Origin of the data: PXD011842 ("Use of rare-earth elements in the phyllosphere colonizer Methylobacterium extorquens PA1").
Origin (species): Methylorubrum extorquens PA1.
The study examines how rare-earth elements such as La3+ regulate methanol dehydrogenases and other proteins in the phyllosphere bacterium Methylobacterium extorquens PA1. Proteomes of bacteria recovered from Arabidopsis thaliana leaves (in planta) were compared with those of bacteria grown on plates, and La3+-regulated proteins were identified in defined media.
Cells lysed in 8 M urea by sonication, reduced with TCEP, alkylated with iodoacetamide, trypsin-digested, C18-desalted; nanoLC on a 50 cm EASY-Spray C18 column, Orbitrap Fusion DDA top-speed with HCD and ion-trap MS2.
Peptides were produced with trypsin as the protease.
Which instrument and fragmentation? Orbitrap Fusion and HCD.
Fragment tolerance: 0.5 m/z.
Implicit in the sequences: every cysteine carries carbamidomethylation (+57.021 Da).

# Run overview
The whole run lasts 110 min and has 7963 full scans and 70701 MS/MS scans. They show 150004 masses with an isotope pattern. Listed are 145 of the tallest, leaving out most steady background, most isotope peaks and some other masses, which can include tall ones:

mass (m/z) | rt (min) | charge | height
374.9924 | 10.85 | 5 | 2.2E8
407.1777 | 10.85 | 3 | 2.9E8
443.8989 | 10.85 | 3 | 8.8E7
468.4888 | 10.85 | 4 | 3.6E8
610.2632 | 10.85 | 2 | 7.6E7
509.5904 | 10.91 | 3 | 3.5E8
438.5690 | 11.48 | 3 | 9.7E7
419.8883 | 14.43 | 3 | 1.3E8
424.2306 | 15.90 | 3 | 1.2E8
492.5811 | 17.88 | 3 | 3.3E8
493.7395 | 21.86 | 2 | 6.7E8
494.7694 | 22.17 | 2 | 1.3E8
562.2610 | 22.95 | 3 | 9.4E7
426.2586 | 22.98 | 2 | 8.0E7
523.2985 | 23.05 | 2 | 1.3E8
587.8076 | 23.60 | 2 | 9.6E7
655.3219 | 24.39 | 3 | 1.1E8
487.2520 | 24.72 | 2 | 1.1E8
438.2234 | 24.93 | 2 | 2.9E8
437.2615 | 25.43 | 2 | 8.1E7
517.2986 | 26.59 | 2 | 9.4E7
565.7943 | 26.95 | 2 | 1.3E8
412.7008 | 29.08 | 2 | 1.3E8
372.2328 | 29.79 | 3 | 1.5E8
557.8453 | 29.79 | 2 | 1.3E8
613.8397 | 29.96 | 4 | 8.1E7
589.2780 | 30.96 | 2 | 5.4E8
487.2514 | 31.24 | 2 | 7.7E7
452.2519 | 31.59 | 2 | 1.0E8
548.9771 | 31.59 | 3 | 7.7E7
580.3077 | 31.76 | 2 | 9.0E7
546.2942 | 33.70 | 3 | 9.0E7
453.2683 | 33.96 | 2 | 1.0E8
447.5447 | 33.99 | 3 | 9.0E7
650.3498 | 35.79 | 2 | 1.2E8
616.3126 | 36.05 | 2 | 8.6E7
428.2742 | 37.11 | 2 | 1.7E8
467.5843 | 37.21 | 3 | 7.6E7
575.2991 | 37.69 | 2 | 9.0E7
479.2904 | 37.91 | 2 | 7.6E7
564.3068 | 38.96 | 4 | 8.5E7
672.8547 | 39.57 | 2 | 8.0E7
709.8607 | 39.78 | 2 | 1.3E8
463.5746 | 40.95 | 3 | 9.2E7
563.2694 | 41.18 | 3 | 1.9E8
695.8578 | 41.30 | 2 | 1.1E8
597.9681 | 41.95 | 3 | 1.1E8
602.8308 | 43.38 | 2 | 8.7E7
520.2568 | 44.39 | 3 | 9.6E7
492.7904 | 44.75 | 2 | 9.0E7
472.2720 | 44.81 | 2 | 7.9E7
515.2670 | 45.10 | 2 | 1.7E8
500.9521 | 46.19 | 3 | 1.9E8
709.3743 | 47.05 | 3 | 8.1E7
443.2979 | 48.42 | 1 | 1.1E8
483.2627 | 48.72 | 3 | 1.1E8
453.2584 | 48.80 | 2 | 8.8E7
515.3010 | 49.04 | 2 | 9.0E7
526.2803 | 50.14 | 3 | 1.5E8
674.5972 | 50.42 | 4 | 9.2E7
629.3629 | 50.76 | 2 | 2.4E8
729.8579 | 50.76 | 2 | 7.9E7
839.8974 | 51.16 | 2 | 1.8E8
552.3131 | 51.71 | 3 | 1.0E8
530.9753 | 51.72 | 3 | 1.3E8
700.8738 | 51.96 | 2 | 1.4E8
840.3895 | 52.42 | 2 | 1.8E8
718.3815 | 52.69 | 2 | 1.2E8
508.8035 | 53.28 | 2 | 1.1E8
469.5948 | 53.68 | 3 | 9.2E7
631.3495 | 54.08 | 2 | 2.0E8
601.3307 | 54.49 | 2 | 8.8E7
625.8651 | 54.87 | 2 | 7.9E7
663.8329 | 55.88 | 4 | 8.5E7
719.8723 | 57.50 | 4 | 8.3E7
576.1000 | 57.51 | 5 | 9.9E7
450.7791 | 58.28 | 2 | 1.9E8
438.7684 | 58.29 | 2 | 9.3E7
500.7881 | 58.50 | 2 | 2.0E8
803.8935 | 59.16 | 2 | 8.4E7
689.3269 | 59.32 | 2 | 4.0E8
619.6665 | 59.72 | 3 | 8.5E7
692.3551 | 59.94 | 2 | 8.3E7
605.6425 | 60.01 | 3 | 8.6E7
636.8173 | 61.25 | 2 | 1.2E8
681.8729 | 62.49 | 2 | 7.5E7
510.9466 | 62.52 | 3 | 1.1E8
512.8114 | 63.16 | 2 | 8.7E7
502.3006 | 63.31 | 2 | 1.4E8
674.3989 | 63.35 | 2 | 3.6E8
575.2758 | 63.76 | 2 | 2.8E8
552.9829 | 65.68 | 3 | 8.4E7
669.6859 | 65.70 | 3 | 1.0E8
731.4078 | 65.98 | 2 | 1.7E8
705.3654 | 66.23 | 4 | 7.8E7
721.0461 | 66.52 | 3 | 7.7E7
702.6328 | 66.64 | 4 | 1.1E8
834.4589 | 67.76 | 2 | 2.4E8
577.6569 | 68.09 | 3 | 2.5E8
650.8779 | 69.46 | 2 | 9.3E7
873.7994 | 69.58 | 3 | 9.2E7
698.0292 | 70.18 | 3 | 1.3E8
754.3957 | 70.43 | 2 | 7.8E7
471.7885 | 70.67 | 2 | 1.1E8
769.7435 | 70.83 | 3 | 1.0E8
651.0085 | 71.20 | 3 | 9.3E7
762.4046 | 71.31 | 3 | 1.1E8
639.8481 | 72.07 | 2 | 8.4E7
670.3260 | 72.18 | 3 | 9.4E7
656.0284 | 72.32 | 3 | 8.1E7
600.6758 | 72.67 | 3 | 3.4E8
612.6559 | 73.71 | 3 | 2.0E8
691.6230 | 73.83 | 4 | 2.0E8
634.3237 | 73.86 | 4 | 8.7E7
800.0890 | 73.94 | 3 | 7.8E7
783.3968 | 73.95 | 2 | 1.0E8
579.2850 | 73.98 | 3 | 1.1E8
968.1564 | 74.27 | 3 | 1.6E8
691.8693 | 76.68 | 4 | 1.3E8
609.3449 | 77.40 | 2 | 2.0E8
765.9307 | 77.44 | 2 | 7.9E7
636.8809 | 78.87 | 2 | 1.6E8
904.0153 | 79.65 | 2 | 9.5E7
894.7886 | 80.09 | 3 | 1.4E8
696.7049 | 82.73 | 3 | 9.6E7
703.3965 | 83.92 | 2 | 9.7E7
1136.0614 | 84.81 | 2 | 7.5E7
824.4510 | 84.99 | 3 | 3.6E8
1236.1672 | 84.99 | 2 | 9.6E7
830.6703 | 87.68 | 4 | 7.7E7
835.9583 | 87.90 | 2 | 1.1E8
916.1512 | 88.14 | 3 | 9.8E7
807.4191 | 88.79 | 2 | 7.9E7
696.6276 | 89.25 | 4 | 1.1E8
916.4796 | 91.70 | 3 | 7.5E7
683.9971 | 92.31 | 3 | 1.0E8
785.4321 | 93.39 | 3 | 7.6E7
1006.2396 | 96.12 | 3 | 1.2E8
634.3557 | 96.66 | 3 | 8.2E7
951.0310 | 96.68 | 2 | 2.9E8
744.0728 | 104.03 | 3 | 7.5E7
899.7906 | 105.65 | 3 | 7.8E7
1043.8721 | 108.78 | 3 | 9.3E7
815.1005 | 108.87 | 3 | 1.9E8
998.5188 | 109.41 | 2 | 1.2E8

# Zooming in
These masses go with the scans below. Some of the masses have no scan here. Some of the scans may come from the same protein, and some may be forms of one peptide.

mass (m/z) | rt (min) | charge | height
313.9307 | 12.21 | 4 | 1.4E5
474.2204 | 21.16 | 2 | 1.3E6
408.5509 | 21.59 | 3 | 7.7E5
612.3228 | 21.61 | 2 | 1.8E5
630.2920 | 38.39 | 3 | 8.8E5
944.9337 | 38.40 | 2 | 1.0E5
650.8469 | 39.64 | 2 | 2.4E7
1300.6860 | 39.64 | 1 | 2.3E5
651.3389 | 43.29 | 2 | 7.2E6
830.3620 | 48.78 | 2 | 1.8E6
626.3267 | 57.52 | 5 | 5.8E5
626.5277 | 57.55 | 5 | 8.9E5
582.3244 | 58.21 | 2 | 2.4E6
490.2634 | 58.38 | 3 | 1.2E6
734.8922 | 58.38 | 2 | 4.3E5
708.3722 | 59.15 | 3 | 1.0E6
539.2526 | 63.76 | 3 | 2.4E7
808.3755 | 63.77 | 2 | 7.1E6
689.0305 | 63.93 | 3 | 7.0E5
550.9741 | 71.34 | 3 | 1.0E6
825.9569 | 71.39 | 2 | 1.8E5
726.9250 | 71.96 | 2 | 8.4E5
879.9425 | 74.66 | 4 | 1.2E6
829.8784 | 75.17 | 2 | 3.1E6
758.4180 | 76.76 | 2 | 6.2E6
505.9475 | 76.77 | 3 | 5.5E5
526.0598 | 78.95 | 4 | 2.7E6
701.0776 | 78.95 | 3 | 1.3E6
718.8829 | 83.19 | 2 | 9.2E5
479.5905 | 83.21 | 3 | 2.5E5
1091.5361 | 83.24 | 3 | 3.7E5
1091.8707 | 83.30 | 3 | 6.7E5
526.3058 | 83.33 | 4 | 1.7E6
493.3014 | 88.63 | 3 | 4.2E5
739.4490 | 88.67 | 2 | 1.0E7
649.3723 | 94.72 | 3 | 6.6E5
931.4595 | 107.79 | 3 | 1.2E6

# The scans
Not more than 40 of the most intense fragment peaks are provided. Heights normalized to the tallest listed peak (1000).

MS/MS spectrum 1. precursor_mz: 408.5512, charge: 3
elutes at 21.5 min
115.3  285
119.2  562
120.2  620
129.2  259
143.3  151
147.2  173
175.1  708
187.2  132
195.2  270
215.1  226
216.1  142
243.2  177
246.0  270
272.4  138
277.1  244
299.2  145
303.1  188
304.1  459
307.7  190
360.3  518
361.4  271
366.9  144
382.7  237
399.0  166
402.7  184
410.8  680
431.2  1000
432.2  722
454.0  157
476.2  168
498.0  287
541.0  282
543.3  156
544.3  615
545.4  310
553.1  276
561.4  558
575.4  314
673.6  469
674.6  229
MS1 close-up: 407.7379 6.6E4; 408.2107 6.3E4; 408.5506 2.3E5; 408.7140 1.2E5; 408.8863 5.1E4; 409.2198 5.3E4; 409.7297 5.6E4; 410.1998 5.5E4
Proposed peptide: TQSSFELAGKR (very strong, 99%)
Protein: Aspartate carbamoyltransferase catalytic subunit (pyrB, A9W737, Methylorubrum extorquens)
Fragment assignments: 175.1 = y(1); 360.3 = y(3); 431.2 = y(4); 544.3 = y(5); 410.8 = y(7) 2+; 498.0 = y(9) 2+; 299.2 = b(3)-H2O; 402.7 = p-H2O 3+; 120.2 = imm. F

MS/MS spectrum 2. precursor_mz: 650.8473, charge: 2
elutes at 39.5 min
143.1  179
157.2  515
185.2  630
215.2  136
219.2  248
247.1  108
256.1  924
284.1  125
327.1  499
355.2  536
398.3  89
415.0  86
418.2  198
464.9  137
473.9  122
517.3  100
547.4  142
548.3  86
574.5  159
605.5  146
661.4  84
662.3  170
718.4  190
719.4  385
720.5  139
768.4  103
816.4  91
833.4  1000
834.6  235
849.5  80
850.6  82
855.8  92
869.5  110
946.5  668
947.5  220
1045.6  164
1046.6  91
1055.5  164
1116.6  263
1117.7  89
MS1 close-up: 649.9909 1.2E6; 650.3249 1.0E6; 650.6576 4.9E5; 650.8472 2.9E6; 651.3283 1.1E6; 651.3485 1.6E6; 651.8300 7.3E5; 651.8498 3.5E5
Proposed peptide: AIAVINGDEATAR (very strong, 99%)
Protein: Glutamine amidotransferase (BK022_18205, Q8RPA2, Methylorubrum extorquens)
Fragment assignments: 418.2 = y(4); 547.4 = y(5); 662.3 = y(6); 719.4 = y(7); 833.4 = y(8); 946.5 = y(9); 473.9 = y(9) 2+; 1045.6 = y(10); 1116.6 = y(11); 185.2 = b(2); 256.1 = b(3); 355.2 = b(4); 1055.5 = b(11); 816.4 = y(8)-NH3; 464.9 = y(9)-H2O 2+; 157.2 = a(2); 720.5 = y(7) iso1; 947.5 = y(9) iso1; 1046.6 = y(10) iso1; 1117.7 = y(11) iso1

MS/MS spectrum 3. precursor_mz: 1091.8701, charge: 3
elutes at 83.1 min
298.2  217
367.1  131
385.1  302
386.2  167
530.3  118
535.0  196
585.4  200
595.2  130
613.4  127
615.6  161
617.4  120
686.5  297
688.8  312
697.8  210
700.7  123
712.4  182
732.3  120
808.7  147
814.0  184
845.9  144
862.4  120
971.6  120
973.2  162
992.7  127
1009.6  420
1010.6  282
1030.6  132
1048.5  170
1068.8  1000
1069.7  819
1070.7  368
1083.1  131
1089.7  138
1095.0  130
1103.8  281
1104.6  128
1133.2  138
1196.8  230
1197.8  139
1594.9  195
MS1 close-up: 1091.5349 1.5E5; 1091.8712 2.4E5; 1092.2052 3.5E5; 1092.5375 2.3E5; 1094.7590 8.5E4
Proposed peptide: SNAPHGTSDAAPSEALSPAEWQPATLAAQALGR via the M+1 peak (moderate, 80%)
Protein: Aminotransferase class I/II-fold pyridoxal phosphate-dependent enzyme (KEC54_15985, A0AAX3WBP1, Methylorubrum extorquens), if the peptide is right
Fragment assignments: 615.6 = y(6); 686.5 = y(7); 971.6 = y(10); 1068.8 = y(11); 535.0 = y(11) 2+; 1196.8 = y(12); 1009.6 = b(11); 845.9 = b(18) 2+; 1010.6 = b(11) iso1; 1069.7 = y(11) iso1; 1197.8 = y(12) iso1

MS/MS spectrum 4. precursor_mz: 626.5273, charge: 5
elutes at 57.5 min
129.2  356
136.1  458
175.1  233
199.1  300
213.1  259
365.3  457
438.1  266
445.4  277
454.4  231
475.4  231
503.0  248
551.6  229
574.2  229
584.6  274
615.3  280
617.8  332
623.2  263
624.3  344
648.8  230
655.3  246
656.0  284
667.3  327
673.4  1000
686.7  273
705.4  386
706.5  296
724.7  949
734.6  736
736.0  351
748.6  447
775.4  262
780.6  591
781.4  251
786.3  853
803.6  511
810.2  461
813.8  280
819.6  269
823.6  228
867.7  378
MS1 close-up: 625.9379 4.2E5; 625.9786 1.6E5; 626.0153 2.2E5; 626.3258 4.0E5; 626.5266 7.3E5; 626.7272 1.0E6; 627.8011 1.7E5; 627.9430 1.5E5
Proposed peptide: KVDCAVVNAGDGAHEHPTQALLDALTIRR via the M+1 peak (strong, 85%)
Protein: Aspartate carbamoyltransferase catalytic subunit (pyrB, A9W737, Methylorubrum extorquens)
Fragment assignments: 175.1 = y(1); 365.3 = y(6) 2+; 734.6 = y(13) 2+; 867.7 = y(15) 2+; 667.3 = y(18) 3+; 705.4 = y(19) 3+; 786.3 = y(22) 3+; 574.2 = b(5); 673.4 = b(6); 686.7 = b(20) 3+; 655.3 = b(6)-H2O; 724.7 = y(20) 3+ or b(21) 3+

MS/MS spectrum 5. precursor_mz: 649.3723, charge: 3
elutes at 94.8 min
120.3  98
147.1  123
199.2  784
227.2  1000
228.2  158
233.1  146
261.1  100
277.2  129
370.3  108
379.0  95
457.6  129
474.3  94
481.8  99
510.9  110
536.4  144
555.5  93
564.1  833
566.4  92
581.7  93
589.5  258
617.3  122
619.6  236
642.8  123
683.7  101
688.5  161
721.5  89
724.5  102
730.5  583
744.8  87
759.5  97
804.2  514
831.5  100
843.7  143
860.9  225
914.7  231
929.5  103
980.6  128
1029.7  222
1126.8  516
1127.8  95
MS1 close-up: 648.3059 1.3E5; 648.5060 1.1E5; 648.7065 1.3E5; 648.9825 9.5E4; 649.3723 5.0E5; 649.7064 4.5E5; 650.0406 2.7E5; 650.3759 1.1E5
Proposed peptide: ILLFGFEPN[Deamidated]GLKDQLLK (strong, 95%)
Protein: Formylmethanofuran--tetrahydromethanopterin formyltransferase (ffsA, A0ABF7PFI7, Methylorubrum extorquens)
Fragment assignments: 147.1 = y(1); 744.8 = y(6); 914.7 = y(8); 1029.7 = y(9); 1126.8 = y(10); 564.1 = y(10) 2+; 730.5 = y(13) 2+; 804.2 = y(14) 2+; 860.9 = y(15) 2+; 227.2 = b(2); 619.6 = y(11)-H2O 2+; 721.5 = y(13)-H2O 2+; 199.2 = a(2); 536.4 = b(10)-H2O 2+ or y(14) 3+; 120.3 = imm. F; 1127.8 = y(10) iso1

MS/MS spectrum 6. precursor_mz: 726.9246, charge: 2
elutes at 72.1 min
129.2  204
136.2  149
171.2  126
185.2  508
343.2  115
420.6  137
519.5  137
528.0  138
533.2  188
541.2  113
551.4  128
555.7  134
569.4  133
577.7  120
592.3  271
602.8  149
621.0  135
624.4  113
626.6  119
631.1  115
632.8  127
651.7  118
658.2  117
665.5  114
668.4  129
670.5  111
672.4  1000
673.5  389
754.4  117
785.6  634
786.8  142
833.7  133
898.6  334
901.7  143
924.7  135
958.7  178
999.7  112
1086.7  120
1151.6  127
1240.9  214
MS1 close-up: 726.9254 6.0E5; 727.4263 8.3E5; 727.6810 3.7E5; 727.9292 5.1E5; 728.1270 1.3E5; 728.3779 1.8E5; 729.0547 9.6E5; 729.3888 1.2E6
Proposed peptide: VIGPSTLLPTGIER (very strong, 99%)
Protein: Aspartate carbamoyltransferase catalytic subunit (pyrB, A9W737, Methylorubrum extorquens)
Fragment assignments: 672.4 = y(6); 785.6 = y(7); 898.6 = y(8); 999.7 = y(9); 1086.7 = y(10); 1240.9 = y(12); 621.0 = y(12) 2+; 668.4 = b(7); 185.2 = a(2); 673.5 = y(6) iso1

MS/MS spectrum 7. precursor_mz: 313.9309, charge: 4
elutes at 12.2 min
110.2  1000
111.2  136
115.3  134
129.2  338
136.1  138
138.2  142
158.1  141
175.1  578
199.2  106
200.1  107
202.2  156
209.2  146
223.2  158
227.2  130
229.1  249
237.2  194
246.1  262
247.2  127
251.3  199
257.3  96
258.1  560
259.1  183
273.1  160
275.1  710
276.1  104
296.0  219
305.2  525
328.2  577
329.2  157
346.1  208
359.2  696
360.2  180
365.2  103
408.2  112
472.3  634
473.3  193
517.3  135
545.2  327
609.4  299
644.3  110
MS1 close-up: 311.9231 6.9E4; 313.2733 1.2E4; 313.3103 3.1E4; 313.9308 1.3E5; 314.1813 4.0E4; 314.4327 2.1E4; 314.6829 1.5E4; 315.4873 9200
Proposed peptide: HHAAGAVHLLAR (very strong, 99%)
Protein: Aspartate carbamoyltransferase catalytic subunit (pyrB, A9W737, Methylorubrum extorquens)
Fragment assignments: 175.1 = y(1); 246.1 = y(2); 359.2 = y(3); 472.3 = y(4); 609.4 = y(5); 305.2 = y(5) 2+; 275.1 = b(2); 138.2 = b(2) 2+; 346.1 = b(3); 209.2 = b(4) 2+; 545.2 = b(6); 273.1 = b(6) 2+; 644.3 = b(7); 229.1 = y(2)-NH3; 328.2 = b(3)-H2O; 360.2 = y(3) iso1; 473.3 = y(4) iso1

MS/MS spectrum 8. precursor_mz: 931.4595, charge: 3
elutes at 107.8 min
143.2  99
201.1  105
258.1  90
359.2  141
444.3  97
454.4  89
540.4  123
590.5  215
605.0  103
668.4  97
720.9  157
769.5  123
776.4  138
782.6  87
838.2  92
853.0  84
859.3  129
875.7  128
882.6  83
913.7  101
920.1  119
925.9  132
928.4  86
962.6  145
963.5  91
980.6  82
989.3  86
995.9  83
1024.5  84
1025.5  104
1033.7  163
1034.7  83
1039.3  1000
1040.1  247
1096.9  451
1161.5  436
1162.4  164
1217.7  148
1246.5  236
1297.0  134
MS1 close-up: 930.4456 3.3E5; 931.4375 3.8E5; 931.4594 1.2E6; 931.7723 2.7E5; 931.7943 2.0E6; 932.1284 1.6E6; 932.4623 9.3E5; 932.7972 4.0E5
Proposed peptide: LSTGIEDPDDLLRDLDAALTGAHGPTE (very strong, 99%)
Protein: a variant or close relative of Aminotransferase class I/II-fold pyridoxal phosphate-dependent enzyme (KEC54_15985, A0AAX3WBP1, Methylorubrum extorquens)
Fragment assignments: 668.4 = y(7); 769.5 = y(8); 882.6 = y(9); 1024.5 = y(11); 875.7 = y(17) 2+; 1039.3 = y(20) 2+; 1096.9 = y(21) 2+; 1161.5 = y(22) 2+; 1217.7 = y(23) 2+; 1246.5 = y(24) 2+; 1297.0 = y(25) 2+; 201.1 = b(2); 359.2 = b(4); 928.4 = b(9); 454.4 = b(5)-H2O; 1025.5 = b(10)-H2O; 444.3 = a(5)

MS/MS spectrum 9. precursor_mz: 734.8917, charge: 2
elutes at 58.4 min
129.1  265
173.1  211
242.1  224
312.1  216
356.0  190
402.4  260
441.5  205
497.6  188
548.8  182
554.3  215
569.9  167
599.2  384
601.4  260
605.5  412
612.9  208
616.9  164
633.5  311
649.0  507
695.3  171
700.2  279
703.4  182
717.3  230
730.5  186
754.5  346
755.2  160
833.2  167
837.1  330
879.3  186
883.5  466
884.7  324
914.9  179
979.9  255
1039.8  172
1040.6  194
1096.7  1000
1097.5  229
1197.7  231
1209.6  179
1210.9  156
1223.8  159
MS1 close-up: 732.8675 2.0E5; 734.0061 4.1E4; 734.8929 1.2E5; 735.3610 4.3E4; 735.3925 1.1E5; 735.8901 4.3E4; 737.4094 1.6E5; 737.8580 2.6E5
Proposed peptide: ATSLGGVESLIEHR (very strong, 99%)
Protein: Aminotransferase class I/II-fold pyridoxal phosphate-dependent enzyme (KEC54_15985, A0AAX3WBP1, Methylorubrum extorquens)
Fragment assignments: 312.1 = y(2); 441.5 = y(3); 554.3 = y(4); 754.5 = y(6); 883.5 = y(7); 1039.8 = y(9); 1096.7 = y(10); 548.8 = y(10) 2+; 1209.6 = y(11); 605.5 = y(11) 2+; 649.0 = y(12) 2+; 173.1 = b(2); 242.1 = b(3)-H2O; 402.4 = a(5); 884.7 = y(7) iso1; 1097.5 = y(10) iso1

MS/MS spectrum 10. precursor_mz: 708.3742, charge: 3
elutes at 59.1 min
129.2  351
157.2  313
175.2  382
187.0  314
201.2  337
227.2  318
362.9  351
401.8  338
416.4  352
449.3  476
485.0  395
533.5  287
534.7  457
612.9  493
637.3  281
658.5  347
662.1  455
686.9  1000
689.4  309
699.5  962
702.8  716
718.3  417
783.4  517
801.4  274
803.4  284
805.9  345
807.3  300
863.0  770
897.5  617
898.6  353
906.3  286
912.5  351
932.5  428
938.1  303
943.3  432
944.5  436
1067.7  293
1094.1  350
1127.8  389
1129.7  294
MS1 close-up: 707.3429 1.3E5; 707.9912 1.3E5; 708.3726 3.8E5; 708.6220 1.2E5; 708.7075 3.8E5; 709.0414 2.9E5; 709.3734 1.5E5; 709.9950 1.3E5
Proposed peptide: NKGGIEGLQVAICGDVLHSR (strong, 90%)
Protein: Aspartate carbamoyltransferase catalytic subunit (pyrB, A9W737, Methylorubrum extorquens)
Fragment assignments: 175.2 = y(1); 783.4 = y(7); 943.3 = y(8); 912.5 = y(17) 2+; 897.5 = b(9); 449.3 = b(9) 2+; 1067.7 = b(11); 534.7 = b(11) 2+; 699.5 = b(14) 2+; 863.0 = b(17) 2+; 898.6 = b(9) iso1

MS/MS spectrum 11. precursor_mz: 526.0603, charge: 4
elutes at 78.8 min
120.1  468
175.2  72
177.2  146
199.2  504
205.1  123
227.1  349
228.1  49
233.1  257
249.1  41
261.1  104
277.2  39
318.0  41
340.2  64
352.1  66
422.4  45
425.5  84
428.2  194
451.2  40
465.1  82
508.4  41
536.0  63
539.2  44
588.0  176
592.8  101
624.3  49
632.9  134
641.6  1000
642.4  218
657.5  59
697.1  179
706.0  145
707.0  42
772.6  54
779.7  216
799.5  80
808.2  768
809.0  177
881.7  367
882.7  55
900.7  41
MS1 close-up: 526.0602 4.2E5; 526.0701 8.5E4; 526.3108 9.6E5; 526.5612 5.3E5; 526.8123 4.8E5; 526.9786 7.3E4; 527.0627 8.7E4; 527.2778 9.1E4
Relative to scan 5, the neutral mass is about 155.12 Da heavier. The peaks in common include scan 5's b(2). Moved by the same mass, divided by the ion's charge: scan 5's y(10) 2+ to 641.6 (y(11) 2+ here), y(13) 2+ to 808.2 (y(14) 2+ here), y(14) 2+ to 881.7 (y(15) 2+ here).
Proposed peptide: ILLFGFEPNGLKDQLLKR (very strong, 99%)
Protein: Formylmethanofuran--tetrahydromethanopterin formyltransferase (ffsA, A0ABF7PFI7, Methylorubrum extorquens)
Fragment assignments: 175.2 = y(1); 772.6 = y(6); 592.8 = y(10) 2+; 641.6 = y(11) 2+; 428.2 = y(11) 3+; 706.0 = y(12) 2+; 779.7 = y(13) 2+; 808.2 = y(14) 2+; 539.2 = y(14) 3+; 881.7 = y(15) 2+; 588.0 = y(15) 3+; 227.1 = b(2); 340.2 = b(3); 465.1 = y(12)-H2O 3+; 199.2 = a(2); 697.1 = y(12)-H2O 2+ or y(12)-NH3 2+; 120.1 = imm. F

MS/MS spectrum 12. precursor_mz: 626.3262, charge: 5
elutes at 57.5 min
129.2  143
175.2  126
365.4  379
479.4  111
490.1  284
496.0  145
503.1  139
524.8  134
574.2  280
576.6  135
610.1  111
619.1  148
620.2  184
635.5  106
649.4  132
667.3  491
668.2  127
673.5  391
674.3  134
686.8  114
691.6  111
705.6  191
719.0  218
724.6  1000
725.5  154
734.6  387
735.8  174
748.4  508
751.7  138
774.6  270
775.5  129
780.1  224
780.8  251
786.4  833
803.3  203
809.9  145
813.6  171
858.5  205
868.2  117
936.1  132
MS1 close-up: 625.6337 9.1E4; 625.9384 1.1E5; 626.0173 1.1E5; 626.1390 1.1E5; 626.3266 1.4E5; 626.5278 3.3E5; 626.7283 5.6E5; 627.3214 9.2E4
Proposed peptide: KVDCAVVNAGDGAHEHPTQALLDALTIRR (very strong, 98%)
Protein: Aspartate carbamoyltransferase catalytic subunit (pyrB, A9W737, Methylorubrum extorquens)
Fragment assignments: 175.2 = y(1); 365.4 = y(6) 2+; 635.5 = y(11) 2+; 734.6 = y(13) 2+; 803.3 = y(14) 2+; 936.1 = y(16) 2+; 667.3 = y(18) 3+; 705.6 = y(19) 3+; 748.4 = y(21) 3+; 786.4 = y(22) 3+; 503.1 = b(4); 574.2 = b(5); 673.5 = b(6); 686.8 = b(20) 3+; 479.4 = b(9) 2+ or y(8) 2+; 724.6 = y(20) 3+ or b(21) 3+; 674.3 = b(6) iso1

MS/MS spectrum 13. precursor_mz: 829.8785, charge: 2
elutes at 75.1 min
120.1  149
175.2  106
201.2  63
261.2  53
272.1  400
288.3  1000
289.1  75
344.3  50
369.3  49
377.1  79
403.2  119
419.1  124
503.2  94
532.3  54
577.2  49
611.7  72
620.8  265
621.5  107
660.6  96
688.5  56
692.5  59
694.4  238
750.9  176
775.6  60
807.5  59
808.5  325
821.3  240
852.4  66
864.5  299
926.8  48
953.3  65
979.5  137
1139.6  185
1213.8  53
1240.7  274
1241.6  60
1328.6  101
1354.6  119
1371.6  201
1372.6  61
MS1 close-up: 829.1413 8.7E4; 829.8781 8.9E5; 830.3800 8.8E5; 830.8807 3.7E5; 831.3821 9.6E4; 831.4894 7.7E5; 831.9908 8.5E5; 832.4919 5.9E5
Proposed peptide: [Carbamyl]-DLFTCDGFKEDIR (strong, 85%)
Protein: Glutamine amidotransferase (BK022_18205, Q8RPA2, Methylorubrum extorquens)
Fragment assignments: 175.2 = y(1); 288.3 = y(2); 403.2 = y(3); 532.3 = y(4); 660.6 = y(5); 807.5 = y(6); 864.5 = y(7); 979.5 = y(8); 1139.6 = y(9); 1240.7 = y(10); 620.8 = y(10) 2+; 694.4 = y(11) 2+; 750.9 = y(12) 2+; 272.1 = b(2); 419.1 = b(3); 852.4 = b(7); 1371.6 = b(11); 1354.6 = b(11)-NH3; 120.1 = imm. F; 1241.6 = y(10) iso1; 1372.6 = b(11) iso1

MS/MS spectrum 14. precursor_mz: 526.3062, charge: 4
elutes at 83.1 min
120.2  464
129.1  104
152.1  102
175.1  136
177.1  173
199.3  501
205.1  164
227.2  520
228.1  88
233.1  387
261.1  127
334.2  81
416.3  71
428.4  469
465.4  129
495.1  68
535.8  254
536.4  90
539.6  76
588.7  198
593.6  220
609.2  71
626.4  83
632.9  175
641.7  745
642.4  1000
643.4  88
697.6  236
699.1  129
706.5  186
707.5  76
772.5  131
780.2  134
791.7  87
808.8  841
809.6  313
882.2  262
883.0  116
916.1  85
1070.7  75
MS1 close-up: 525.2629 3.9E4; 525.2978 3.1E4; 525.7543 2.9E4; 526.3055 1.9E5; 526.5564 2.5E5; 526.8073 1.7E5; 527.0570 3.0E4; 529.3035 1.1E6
Against scan 11, this peptide measures about 0.98 Da heavier. Shared peaks include that scan's b(2), y(1), y(6), y(11) 2+, y(11) 3+ and y(14) 3+.
Proposed peptide: ILLFGFEPN[Deamidated]GLKDQLLKR (very strong, 98%)
Protein: Formylmethanofuran--tetrahydromethanopterin formyltransferase (ffsA, A0ABF7PFI7, Methylorubrum extorquens)
Fragment assignments: 175.1 = y(1); 152.1 = y(2) 2+; 416.3 = y(3); 772.5 = y(6); 1070.7 = y(9); 535.8 = y(9) 2+; 593.6 = y(10) 2+; 641.7 = y(11) 2+; 428.4 = y(11) 3+; 706.5 = y(12) 2+; 780.2 = y(13) 2+; 808.8 = y(14) 2+; 539.6 = y(14) 3+; 882.2 = y(15) 2+; 588.7 = y(15) 3+; 626.4 = y(16) 3+; 227.2 = b(2); 632.9 = y(11)-H2O 2+; 697.6 = y(12)-H2O 2+; 199.3 = a(2); 120.2 = imm. F

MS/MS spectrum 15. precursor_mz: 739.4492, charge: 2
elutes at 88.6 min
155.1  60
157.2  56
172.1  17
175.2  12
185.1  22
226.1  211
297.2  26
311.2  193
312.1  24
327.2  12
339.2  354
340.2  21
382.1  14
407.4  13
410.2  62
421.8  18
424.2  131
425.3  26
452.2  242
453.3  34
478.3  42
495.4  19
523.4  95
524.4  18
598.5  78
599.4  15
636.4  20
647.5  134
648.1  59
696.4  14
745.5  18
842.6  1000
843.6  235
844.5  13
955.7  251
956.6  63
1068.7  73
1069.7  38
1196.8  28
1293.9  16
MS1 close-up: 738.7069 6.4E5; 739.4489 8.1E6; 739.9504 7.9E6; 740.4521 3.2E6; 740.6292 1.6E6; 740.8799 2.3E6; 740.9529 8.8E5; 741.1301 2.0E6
Proposed peptide: AIPGAILPFPGGIVR (very strong, 99%)
Protein: Formylmethanofuran--tetrahydromethanopterin formyltransferase (ffsA, A0ABF7PFI7, Methylorubrum extorquens)
Fragment assignments: 175.2 = y(1); 598.5 = y(6); 842.6 = y(8); 955.7 = y(9); 478.3 = y(9) 2+; 1068.7 = y(10); 1196.8 = y(12); 647.5 = y(13) 2+; 185.1 = b(2); 339.2 = b(4); 410.2 = b(5); 523.4 = b(6); 636.4 = b(7); 311.2 = a(4); 524.4 = b(6) iso1; 599.4 = y(6) iso1; 843.6 = y(8) iso1; 956.6 = y(9) iso1; 1069.7 = y(10) iso1

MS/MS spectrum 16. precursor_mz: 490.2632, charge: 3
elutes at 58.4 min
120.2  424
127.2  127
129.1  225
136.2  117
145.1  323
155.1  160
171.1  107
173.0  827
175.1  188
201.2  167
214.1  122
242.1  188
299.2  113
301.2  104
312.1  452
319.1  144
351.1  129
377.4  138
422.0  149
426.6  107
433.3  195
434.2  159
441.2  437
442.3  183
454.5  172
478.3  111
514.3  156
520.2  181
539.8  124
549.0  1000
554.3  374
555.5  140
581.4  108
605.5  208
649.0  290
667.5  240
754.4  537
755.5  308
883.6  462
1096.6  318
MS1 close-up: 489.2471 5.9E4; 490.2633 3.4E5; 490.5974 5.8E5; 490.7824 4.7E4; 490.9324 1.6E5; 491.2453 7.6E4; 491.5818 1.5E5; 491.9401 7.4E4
The same neutral mass as scan 9, at another charge and at about the same time. Recurring here: scan 9's y(3), y(4), y(6), y(7), y(10), y(10) 2+, y(11) 2+ and y(12) 2+.
Proposed peptide: ATSLGGVESLIEHR (very strong, 99%)
Protein: Aminotransferase class I/II-fold pyridoxal phosphate-dependent enzyme (KEC54_15985, A0AAX3WBP1, Methylorubrum extorquens)
Fragment assignments: 175.1 = y(1); 312.1 = y(2); 441.2 = y(3); 554.3 = y(4); 667.5 = y(5); 754.4 = y(6); 883.6 = y(7); 520.2 = y(9) 2+; 1096.6 = y(10); 549.0 = y(10) 2+; 605.5 = y(11) 2+; 649.0 = y(12) 2+; 173.0 = b(2); 539.8 = y(10)-H2O 2+; 155.1 = b(2)-H2O; 242.1 = b(3)-H2O; 145.1 = a(2); 433.3 = y(7)-H2O 2+ or y(12) 3+; 555.5 = y(4) iso1; 755.5 = y(6) iso1

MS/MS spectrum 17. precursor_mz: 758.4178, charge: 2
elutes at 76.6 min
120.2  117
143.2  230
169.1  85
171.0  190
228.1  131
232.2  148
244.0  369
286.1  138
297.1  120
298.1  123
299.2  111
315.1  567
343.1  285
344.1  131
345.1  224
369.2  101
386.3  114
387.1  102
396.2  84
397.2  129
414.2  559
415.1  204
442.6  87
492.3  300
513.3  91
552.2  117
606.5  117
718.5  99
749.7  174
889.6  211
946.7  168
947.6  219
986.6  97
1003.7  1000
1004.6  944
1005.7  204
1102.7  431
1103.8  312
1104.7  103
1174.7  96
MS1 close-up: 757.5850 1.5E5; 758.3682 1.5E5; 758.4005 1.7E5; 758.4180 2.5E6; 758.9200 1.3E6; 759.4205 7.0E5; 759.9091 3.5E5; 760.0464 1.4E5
Proposed peptide: AVDGAVGGGNLLFLGR (very strong, 99%)
Protein: Formylmethanofuran--tetrahydromethanopterin formyltransferase (ffsA, A0ABF7PFI7, Methylorubrum extorquens)
Fragment assignments: 232.2 = y(2); 345.1 = y(3); 492.3 = y(4); 718.5 = y(6); 889.6 = y(8); 946.7 = y(9); 1003.7 = y(10); 1102.7 = y(11); 171.0 = b(2); 286.1 = b(3); 343.1 = b(4); 414.2 = b(5); 513.3 = b(6); 986.6 = y(10)-NH3; 396.2 = b(5)-H2O; 552.2 = b(7)-H2O; 143.2 = a(2); 315.1 = a(4); 386.3 = a(5); 749.7 = p-H2O 2+; 120.2 = imm. F; 415.1 = b(5) iso1; 1103.8 = y(11) iso1

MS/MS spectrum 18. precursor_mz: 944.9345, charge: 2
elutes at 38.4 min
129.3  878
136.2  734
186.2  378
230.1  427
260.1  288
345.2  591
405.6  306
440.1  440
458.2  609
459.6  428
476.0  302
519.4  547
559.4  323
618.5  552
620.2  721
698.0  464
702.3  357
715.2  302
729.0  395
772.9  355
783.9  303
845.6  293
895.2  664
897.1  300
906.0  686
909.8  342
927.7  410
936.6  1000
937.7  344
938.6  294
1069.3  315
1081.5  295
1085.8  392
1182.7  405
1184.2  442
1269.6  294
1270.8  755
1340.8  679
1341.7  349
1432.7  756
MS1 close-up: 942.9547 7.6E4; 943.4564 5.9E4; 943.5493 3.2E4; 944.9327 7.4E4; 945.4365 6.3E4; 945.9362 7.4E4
Proposed peptide: TKGMMASTNDAYCPTLK (very strong, 99%)
Protein: Formylmethanofuran--tetrahydromethanopterin formyltransferase (ffsA, A0ABF7PFI7, Methylorubrum extorquens)
Fragment assignments: 260.1 = y(2); 458.2 = y(4); 618.5 = y(5); 1081.5 = y(9); 1182.7 = y(10); 1269.6 = y(11); 1340.8 = y(12); 230.1 = b(2); 620.2 = b(6); 519.4 = b(10) 2+; 129.3 = y(1)-H2O; 136.2 = imm. Y; 1341.7 = y(12) iso1

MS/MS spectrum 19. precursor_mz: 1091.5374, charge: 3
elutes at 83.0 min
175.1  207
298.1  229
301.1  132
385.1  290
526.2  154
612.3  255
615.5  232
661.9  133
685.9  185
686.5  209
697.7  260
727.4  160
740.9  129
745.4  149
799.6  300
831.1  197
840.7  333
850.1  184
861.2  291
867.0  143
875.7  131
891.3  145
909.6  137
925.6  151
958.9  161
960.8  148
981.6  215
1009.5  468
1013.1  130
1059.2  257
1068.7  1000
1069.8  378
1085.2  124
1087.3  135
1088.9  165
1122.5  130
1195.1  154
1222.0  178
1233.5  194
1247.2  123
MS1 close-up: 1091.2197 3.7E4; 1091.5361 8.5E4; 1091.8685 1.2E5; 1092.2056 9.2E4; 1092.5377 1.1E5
Proposed peptide: SNAPHGTSDAAPSEALSPAEWQPATLAAQALGR (strong, 90%)
Protein: Aminotransferase class I/II-fold pyridoxal phosphate-dependent enzyme (KEC54_15985, A0AAX3WBP1, Methylorubrum extorquens)
Fragment assignments: 175.1 = y(1); 615.5 = y(6); 686.5 = y(7); 799.6 = y(8); 1068.7 = y(11); 840.7 = y(16) 2+; 1009.5 = b(11); 661.9 = b(14) 2+; 697.7 = b(15) 2+; 1069.8 = y(11) iso1

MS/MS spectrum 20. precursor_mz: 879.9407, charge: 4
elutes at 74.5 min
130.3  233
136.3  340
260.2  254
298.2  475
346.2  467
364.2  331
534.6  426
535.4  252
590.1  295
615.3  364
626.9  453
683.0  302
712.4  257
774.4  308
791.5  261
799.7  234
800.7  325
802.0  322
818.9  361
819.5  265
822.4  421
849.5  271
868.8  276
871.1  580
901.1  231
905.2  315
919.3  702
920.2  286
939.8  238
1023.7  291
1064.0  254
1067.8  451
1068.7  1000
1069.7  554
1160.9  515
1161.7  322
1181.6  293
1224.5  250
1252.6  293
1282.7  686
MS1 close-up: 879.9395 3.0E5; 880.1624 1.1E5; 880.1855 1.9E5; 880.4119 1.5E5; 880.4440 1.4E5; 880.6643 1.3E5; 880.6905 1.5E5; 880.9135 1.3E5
Proposed peptide: SRSNAPHGTSDAAPSEALSPAEWQPATLAAQALGR via the M+1 peak (strong, 90%)
Protein: Aminotransferase class I/II-fold pyridoxal phosphate-dependent enzyme (KEC54_15985, A0AAX3WBP1, Methylorubrum extorquens)
Fragment assignments: 615.3 = y(6); 799.7 = y(8); 1068.7 = y(11); 1181.6 = b(12); 1252.6 = b(13); 626.9 = b(13) 2+; 818.9 = b(17) 2+; 919.3 = b(19) 2+; 1067.8 = b(22) 2+; 712.4 = b(22) 3+; 1160.9 = b(23) 2+; 849.5 = b(25) 3+; 1224.5 = b(24) 2+ or a(13); 1069.7 = y(11) iso1

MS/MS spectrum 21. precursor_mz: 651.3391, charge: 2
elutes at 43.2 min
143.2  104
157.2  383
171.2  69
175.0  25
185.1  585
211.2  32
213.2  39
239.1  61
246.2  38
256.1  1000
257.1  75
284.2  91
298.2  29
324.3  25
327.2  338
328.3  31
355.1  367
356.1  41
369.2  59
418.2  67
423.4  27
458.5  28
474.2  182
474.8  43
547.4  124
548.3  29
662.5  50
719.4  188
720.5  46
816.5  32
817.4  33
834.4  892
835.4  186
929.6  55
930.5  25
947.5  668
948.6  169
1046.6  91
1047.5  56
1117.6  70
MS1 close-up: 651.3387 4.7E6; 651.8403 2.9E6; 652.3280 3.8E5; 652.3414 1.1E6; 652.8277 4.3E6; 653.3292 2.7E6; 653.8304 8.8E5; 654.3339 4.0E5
Relative to scan 2, the neutral mass is about 0.98 Da heavier. Shared peaks include that scan's b(2), b(3), y(4), y(5), y(6), y(7) and y(9) 2+.
Proposed peptide: AIAVIN[Deamidated]GDEATAR (strong, 90%)
Protein: Glutamine amidotransferase (BK022_18205, Q8RPA2, Methylorubrum extorquens)
Fragment assignments: 175.0 = y(1); 246.2 = y(2); 418.2 = y(4); 547.4 = y(5); 662.5 = y(6); 719.4 = y(7); 834.4 = y(8); 947.5 = y(9); 474.2 = y(9) 2+; 1046.6 = y(10); 1117.6 = y(11); 185.1 = b(2); 256.1 = b(3); 816.5 = y(8)-H2O; 817.4 = y(8)-NH3; 929.6 = y(9)-H2O; 157.2 = a(2); 327.2 = a(4); 548.3 = y(5) iso1; 720.5 = y(7) iso1; 835.4 = y(8) iso1; 948.6 = y(9) iso1; 1047.5 = y(10) iso1

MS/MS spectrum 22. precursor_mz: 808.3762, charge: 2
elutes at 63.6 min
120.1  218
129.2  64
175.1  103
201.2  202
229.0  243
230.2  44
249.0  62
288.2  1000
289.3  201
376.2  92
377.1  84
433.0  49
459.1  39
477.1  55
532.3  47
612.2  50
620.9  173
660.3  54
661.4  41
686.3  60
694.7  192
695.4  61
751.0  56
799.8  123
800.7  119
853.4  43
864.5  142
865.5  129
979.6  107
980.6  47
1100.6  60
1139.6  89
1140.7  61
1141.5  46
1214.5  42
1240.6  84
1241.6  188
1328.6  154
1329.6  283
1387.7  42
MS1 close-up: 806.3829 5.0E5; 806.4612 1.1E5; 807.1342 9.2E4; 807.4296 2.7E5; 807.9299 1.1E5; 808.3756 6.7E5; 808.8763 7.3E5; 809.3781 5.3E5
Relative to scan 13, this peptide measures about 43.00 Da lighter. Recurring here: scan 13's y(5), y(7), y(8), y(9), y(10), y(10) 2+, y(11) 2+ and y(12) 2+. Moved by the same mass: that scan's b(2) to 229.0, b(3) to 376.2, b(11) to 1328.6.
Proposed peptide: DLFTCDGFKEDIR (very strong, 99%)
Protein: Glutamine amidotransferase (BK022_18205, Q8RPA2, Methylorubrum extorquens)
Fragment assignments: 175.1 = y(1); 288.2 = y(2); 532.3 = y(4); 660.3 = y(5); 864.5 = y(7); 433.0 = y(7) 2+; 979.6 = y(8); 1139.6 = y(9); 1240.6 = y(10); 620.9 = y(10) 2+; 1387.7 = y(11); 694.7 = y(11) 2+; 751.0 = y(12) 2+; 229.0 = b(2); 376.2 = b(3); 477.1 = b(4); 1328.6 = b(11); 459.1 = b(4)-H2O; 201.2 = a(2); 120.1 = imm. F; 980.6 = y(8) iso1; 1140.7 = y(9) iso1

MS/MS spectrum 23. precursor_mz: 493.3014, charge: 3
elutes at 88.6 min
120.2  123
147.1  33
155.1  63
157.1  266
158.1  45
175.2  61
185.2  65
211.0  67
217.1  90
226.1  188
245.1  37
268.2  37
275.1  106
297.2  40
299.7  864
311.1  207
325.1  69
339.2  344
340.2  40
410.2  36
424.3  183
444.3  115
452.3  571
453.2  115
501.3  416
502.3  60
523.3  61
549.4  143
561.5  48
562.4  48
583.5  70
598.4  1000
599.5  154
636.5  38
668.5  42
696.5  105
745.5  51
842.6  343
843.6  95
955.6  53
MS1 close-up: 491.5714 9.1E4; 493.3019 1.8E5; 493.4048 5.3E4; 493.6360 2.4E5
Same neutral mass as scan 15, in a different charge state and at about the same time. Recurring here: scan 15's b(4), b(5), b(6), b(7), y(1), y(6), y(8) and y(9).
Proposed peptide: AIPGAILPFPGGIVR (very strong, 99%)
Protein: Formylmethanofuran--tetrahydromethanopterin formyltransferase (ffsA, A0ABF7PFI7, Methylorubrum extorquens)
Fragment assignments: 175.2 = y(1); 444.3 = y(4); 501.3 = y(5); 598.4 = y(6); 299.7 = y(6) 2+; 745.5 = y(7); 842.6 = y(8); 955.6 = y(9); 185.2 = b(2); 339.2 = b(4); 410.2 = b(5); 523.3 = b(6); 636.5 = b(7); 311.1 = a(4); 157.1 = y(1)-H2O or a(2); 120.2 = imm. F; 502.3 = y(5) iso1; 599.5 = y(6) iso1; 843.6 = y(8) iso1

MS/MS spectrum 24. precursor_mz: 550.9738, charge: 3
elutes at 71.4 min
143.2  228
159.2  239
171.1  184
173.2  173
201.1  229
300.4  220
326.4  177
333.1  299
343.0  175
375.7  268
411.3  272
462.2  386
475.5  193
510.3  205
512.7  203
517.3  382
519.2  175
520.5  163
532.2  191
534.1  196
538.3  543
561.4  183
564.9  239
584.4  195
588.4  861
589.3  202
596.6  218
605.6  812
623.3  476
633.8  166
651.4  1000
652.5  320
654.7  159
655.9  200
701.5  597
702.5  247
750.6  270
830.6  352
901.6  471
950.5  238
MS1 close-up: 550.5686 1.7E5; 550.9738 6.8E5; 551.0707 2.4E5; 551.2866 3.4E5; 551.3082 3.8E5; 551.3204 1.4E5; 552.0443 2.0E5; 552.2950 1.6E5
Proposed peptide: HADTLIVAEIAVEAAK (strong, 90%)
Protein: Formylmethanofuran--tetrahydromethanopterin formyltransferase (ffsA, A0ABF7PFI7, Methylorubrum extorquens)
Fragment assignments: 517.3 = y(5); 588.4 = y(6); 701.5 = y(7); 830.6 = y(8); 901.6 = y(9); 538.3 = b(5); 651.4 = b(6); 326.4 = b(6) 2+; 750.6 = b(7); 375.7 = b(7) 2+; 411.3 = b(8) 2+; 950.5 = b(9); 510.3 = a(5); 589.3 = y(6) iso1; 652.5 = b(6) iso1; 702.5 = y(7) iso1

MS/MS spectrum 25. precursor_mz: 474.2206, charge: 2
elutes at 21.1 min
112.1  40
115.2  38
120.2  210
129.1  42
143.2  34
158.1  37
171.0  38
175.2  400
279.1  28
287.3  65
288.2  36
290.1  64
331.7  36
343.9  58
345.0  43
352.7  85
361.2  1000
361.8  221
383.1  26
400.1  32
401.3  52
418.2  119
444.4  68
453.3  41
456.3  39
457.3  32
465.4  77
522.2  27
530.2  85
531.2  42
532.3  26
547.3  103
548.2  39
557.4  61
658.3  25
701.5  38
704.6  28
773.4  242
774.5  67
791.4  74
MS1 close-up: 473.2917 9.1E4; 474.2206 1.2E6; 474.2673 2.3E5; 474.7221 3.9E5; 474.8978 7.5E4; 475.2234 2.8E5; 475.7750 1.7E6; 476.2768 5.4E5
Proposed peptide: [Carbamyl]-MPETRDR (weak, 60%); alternatively QDRPM[Oxidation]ER (very weak, 5%)
More than one peptide fits the precursor and some of the fragments.
Protein: Cold-shock protein (BK022_25445, A0A1S1NZY6, Methylorubrum extorquens), if the peptide is right
Fragment assignments for the first candidate: 290.1 = y(2); 547.3 = y(4); 401.3 = b(3); 158.1 = y(1)-NH3; 530.2 = y(4)-NH3; 383.1 = b(3)-H2O; 175.2 = y(1) or b(1); 773.4 = b(6) or y(6); 548.2 = y(4) iso1

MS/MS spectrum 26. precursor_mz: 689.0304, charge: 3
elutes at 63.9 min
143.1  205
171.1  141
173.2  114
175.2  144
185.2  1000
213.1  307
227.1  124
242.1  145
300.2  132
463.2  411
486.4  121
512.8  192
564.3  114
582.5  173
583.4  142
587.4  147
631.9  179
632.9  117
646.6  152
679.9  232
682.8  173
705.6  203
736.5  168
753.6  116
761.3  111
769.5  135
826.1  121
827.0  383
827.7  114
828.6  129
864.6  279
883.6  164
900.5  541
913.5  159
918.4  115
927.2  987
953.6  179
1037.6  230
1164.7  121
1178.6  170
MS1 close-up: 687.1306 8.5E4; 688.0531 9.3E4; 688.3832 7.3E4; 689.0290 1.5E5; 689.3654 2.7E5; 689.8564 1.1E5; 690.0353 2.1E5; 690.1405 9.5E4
Proposed peptide: VLSLDQSTALHPSELPMAR (very strong, 99%)
Protein: Cold-shock protein (BK022_25445, A0A1S1NZY6, Methylorubrum extorquens)
Fragment assignments: 175.2 = y(1); 587.4 = y(5); 900.5 = y(8); 1037.6 = y(9); 705.6 = y(13) 2+; 769.5 = y(14) 2+; 827.0 = y(15) 2+; 883.6 = y(16) 2+; 927.2 = y(17) 2+; 213.1 = b(2); 300.2 = b(3); 631.9 = b(12) 2+; 185.2 = a(2)

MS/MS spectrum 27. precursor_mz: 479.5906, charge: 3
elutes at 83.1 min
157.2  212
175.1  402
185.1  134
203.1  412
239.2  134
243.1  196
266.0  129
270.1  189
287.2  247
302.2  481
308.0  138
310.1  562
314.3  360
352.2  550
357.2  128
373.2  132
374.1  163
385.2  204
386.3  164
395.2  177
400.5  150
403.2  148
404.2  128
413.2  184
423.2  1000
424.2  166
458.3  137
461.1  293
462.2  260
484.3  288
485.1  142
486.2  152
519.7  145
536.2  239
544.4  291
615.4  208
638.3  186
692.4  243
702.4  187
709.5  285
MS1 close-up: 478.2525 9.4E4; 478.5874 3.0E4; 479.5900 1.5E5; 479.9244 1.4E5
Proposed peptide: MAVLEALATHLPNG (very strong, 99%)
Protein: Aspartate carbamoyltransferase catalytic subunit (pyrB, A9W737, Methylorubrum extorquens)
Fragment assignments: 287.2 = y(3); 638.3 = y(6); 709.5 = y(7); 203.1 = b(2); 302.2 = b(3); 544.4 = b(5); 615.4 = b(6); 519.7 = b(10) 2+; 185.1 = b(2)-H2O; 175.1 = a(2)

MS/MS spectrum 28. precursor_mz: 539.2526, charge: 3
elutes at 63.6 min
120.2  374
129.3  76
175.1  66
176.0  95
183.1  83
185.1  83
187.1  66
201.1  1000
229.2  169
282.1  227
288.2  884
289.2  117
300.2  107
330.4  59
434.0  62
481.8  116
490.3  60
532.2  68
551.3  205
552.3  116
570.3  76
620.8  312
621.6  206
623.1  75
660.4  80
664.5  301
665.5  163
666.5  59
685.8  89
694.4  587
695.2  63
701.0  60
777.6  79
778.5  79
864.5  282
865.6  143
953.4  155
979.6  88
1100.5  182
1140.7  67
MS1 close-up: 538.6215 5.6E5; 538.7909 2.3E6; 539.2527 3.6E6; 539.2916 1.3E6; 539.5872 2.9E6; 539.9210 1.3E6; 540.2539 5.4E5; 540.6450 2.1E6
Same neutral mass as scan 22, at another charge and at about the same time. The peaks in common include scan 22's y(1), y(2), y(4), y(5), y(7), y(8), y(10) 2+ and y(11) 2+.
Proposed peptide: DLFTCDGFKEDIR (very strong, 99%)
Protein: Glutamine amidotransferase (BK022_18205, Q8RPA2, Methylorubrum extorquens)
Fragment assignments: 175.1 = y(1); 288.2 = y(2); 532.2 = y(4); 660.4 = y(5); 864.5 = y(7); 979.6 = y(8); 490.3 = y(8) 2+; 570.3 = y(9) 2+; 620.8 = y(10) 2+; 694.4 = y(11) 2+; 229.2 = b(2); 664.5 = b(11) 2+; 201.1 = a(2); 120.2 = imm. F; 865.6 = y(7) iso1

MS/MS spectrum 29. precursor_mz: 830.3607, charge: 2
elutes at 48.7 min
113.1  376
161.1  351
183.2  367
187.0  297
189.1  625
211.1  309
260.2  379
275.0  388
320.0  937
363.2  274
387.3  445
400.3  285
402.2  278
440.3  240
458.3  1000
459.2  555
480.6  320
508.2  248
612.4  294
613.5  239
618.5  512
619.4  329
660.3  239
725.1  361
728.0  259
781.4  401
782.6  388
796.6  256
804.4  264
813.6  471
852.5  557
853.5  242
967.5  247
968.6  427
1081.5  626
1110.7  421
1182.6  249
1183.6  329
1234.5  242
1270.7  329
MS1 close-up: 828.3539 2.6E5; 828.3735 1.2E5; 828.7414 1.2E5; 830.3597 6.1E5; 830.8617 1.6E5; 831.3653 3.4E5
Against scan 18, the neutral mass is about 229.15 Da lighter. Recurring here: scan 18's y(2), y(4), y(5), y(9) and y(10).
Proposed peptide: GMMASTNDAYCPTLK (very strong, 99%)
Protein: Formylmethanofuran--tetrahydromethanopterin formyltransferase (ffsA, A0ABF7PFI7, Methylorubrum extorquens)
Fragment assignments: 260.2 = y(2); 458.3 = y(4); 618.5 = y(5); 781.4 = y(6); 852.5 = y(7); 967.5 = y(8); 1081.5 = y(9); 1182.6 = y(10); 189.1 = b(2); 320.0 = b(3); 440.3 = y(4)-H2O; 161.1 = a(2); 363.2 = a(4); 853.5 = y(7) iso1

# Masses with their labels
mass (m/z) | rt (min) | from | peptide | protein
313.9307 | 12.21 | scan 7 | HHAAGAVHLLAR | pyrB
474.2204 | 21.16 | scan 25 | [Carbamyl]-MPETRDR (uncertain) | Cold-shock protein (A0A1S1NZY6), if the peptide is right
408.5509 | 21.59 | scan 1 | TQSSFELAGKR | pyrB
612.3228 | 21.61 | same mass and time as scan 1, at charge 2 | TQSSFELAGKR | pyrB
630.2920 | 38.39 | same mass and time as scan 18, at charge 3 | TKGMMASTNDAYCPTLK | ffsA
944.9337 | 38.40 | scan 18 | TKGMMASTNDAYCPTLK | ffsA
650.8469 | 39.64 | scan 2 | AIAVINGDEATAR | Glutamine amidotransferase (Q8RPA2)
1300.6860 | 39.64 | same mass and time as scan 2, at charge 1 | AIAVINGDEATAR | Glutamine amidotransferase (Q8RPA2)
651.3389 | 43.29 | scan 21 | AIAVIN[Deamidated]GDEATAR | Glutamine amidotransferase (Q8RPA2)
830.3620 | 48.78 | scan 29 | GMMASTNDAYCPTLK | ffsA
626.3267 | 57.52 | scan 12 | KVDCAVVNAGDGAHEHPTQALLDALTIRR | pyrB
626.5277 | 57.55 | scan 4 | KVDCAVVNAGDGAHEHPTQALLDALTIRR via the M+1 peak | pyrB
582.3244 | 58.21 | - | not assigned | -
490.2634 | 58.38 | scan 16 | ATSLGGVESLIEHR | Aminotransferase class I/II-fold pyridoxal phosphate-dependent enzyme (A0AAX3WBP1)
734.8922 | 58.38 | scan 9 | ATSLGGVESLIEHR | Aminotransferase class I/II-fold pyridoxal phosphate-dependent enzyme (A0AAX3WBP1)
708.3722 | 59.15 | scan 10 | NKGGIEGLQVAICGDVLHSR | pyrB
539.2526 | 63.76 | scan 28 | DLFTCDGFKEDIR | Glutamine amidotransferase (Q8RPA2)
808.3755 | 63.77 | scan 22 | DLFTCDGFKEDIR | Glutamine amidotransferase (Q8RPA2)
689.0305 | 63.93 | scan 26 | VLSLDQSTALHPSELPMAR | Cold-shock protein (A0A1S1NZY6)
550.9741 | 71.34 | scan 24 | HADTLIVAEIAVEAAK | ffsA
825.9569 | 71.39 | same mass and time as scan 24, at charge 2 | HADTLIVAEIAVEAAK | ffsA
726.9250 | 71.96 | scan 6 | VIGPSTLLPTGIER | pyrB
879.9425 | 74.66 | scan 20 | SRSNAPHGTSDAAPSEALSPAEWQPATLAAQALGR via the M+1 peak | Aminotransferase class I/II-fold pyridoxal phosphate-dependent enzyme (A0AAX3WBP1)
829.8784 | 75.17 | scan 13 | [Carbamyl]-DLFTCDGFKEDIR | Glutamine amidotransferase (Q8RPA2)
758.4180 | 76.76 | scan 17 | AVDGAVGGGNLLFLGR | ffsA
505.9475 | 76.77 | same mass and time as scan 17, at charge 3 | AVDGAVGGGNLLFLGR | ffsA
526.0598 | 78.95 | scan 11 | ILLFGFEPNGLKDQLLKR | ffsA
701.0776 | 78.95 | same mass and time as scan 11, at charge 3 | ILLFGFEPNGLKDQLLKR | ffsA
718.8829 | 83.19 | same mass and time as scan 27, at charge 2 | MAVLEALATHLPNG | pyrB
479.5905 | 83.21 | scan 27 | MAVLEALATHLPNG | pyrB
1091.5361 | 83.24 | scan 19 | SNAPHGTSDAAPSEALSPAEWQPATLAAQALGR | Aminotransferase class I/II-fold pyridoxal phosphate-dependent enzyme (A0AAX3WBP1)
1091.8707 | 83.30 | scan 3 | SNAPHGTSDAAPSEALSPAEWQPATLAAQALGR via the M+1 peak (uncertain) | Aminotransferase class I/II-fold pyridoxal phosphate-dependent enzyme (A0AAX3WBP1), if the peptide is right
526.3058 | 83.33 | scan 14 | ILLFGFEPN[Deamidated]GLKDQLLKR | ffsA
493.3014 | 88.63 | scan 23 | AIPGAILPFPGGIVR | ffsA
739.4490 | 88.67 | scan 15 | AIPGAILPFPGGIVR | ffsA
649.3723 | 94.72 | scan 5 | ILLFGFEPN[Deamidated]GLKDQLLK | ffsA
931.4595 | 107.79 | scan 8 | LSTGIEDPDDLLRDLDAALTGAHGPTE | a variant or close relative of Aminotransferase class I/II-fold pyridoxal phosphate-dependent enzyme (A0AAX3WBP1)

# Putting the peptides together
- Scans 1, 4, 6, 7, 10, 12 and 27: 6 peptides of Aspartate carbamoyltransferase catalytic subunit (pyrB, A9W737, Methylorubrum extorquens). These scans cover residues 65-75, 115-175, 193-206 and 302-315 of its 315 residues.
- Scans 2, 13, 21, 22 and 28: 2 peptides of Glutamine amidotransferase (BK022_18205, Q8RPA2, Methylorubrum extorquens). These scans cover residues 10-35 of its 115 residues.
- Scans 5, 11, 14, 15, 17, 18, 23, 24 and 29: 7 peptides of Formylmethanofuran--tetrahydromethanopterin formyltransferase (ffsA, A0ABF7PFI7, Methylorubrum extorquens). These scans cover residues 77-94, 164-179, 181-211 and 220-236 of its 311 residues.
- Scans 8, 9, 16, 19 and 20: 4 peptides of Aminotransferase class I/II-fold pyridoxal phosphate-dependent enzyme (KEC54_15985, A0AAX3WBP1, Methylorubrum extorquens) or of its close relatives. Scan 3 may belong here too.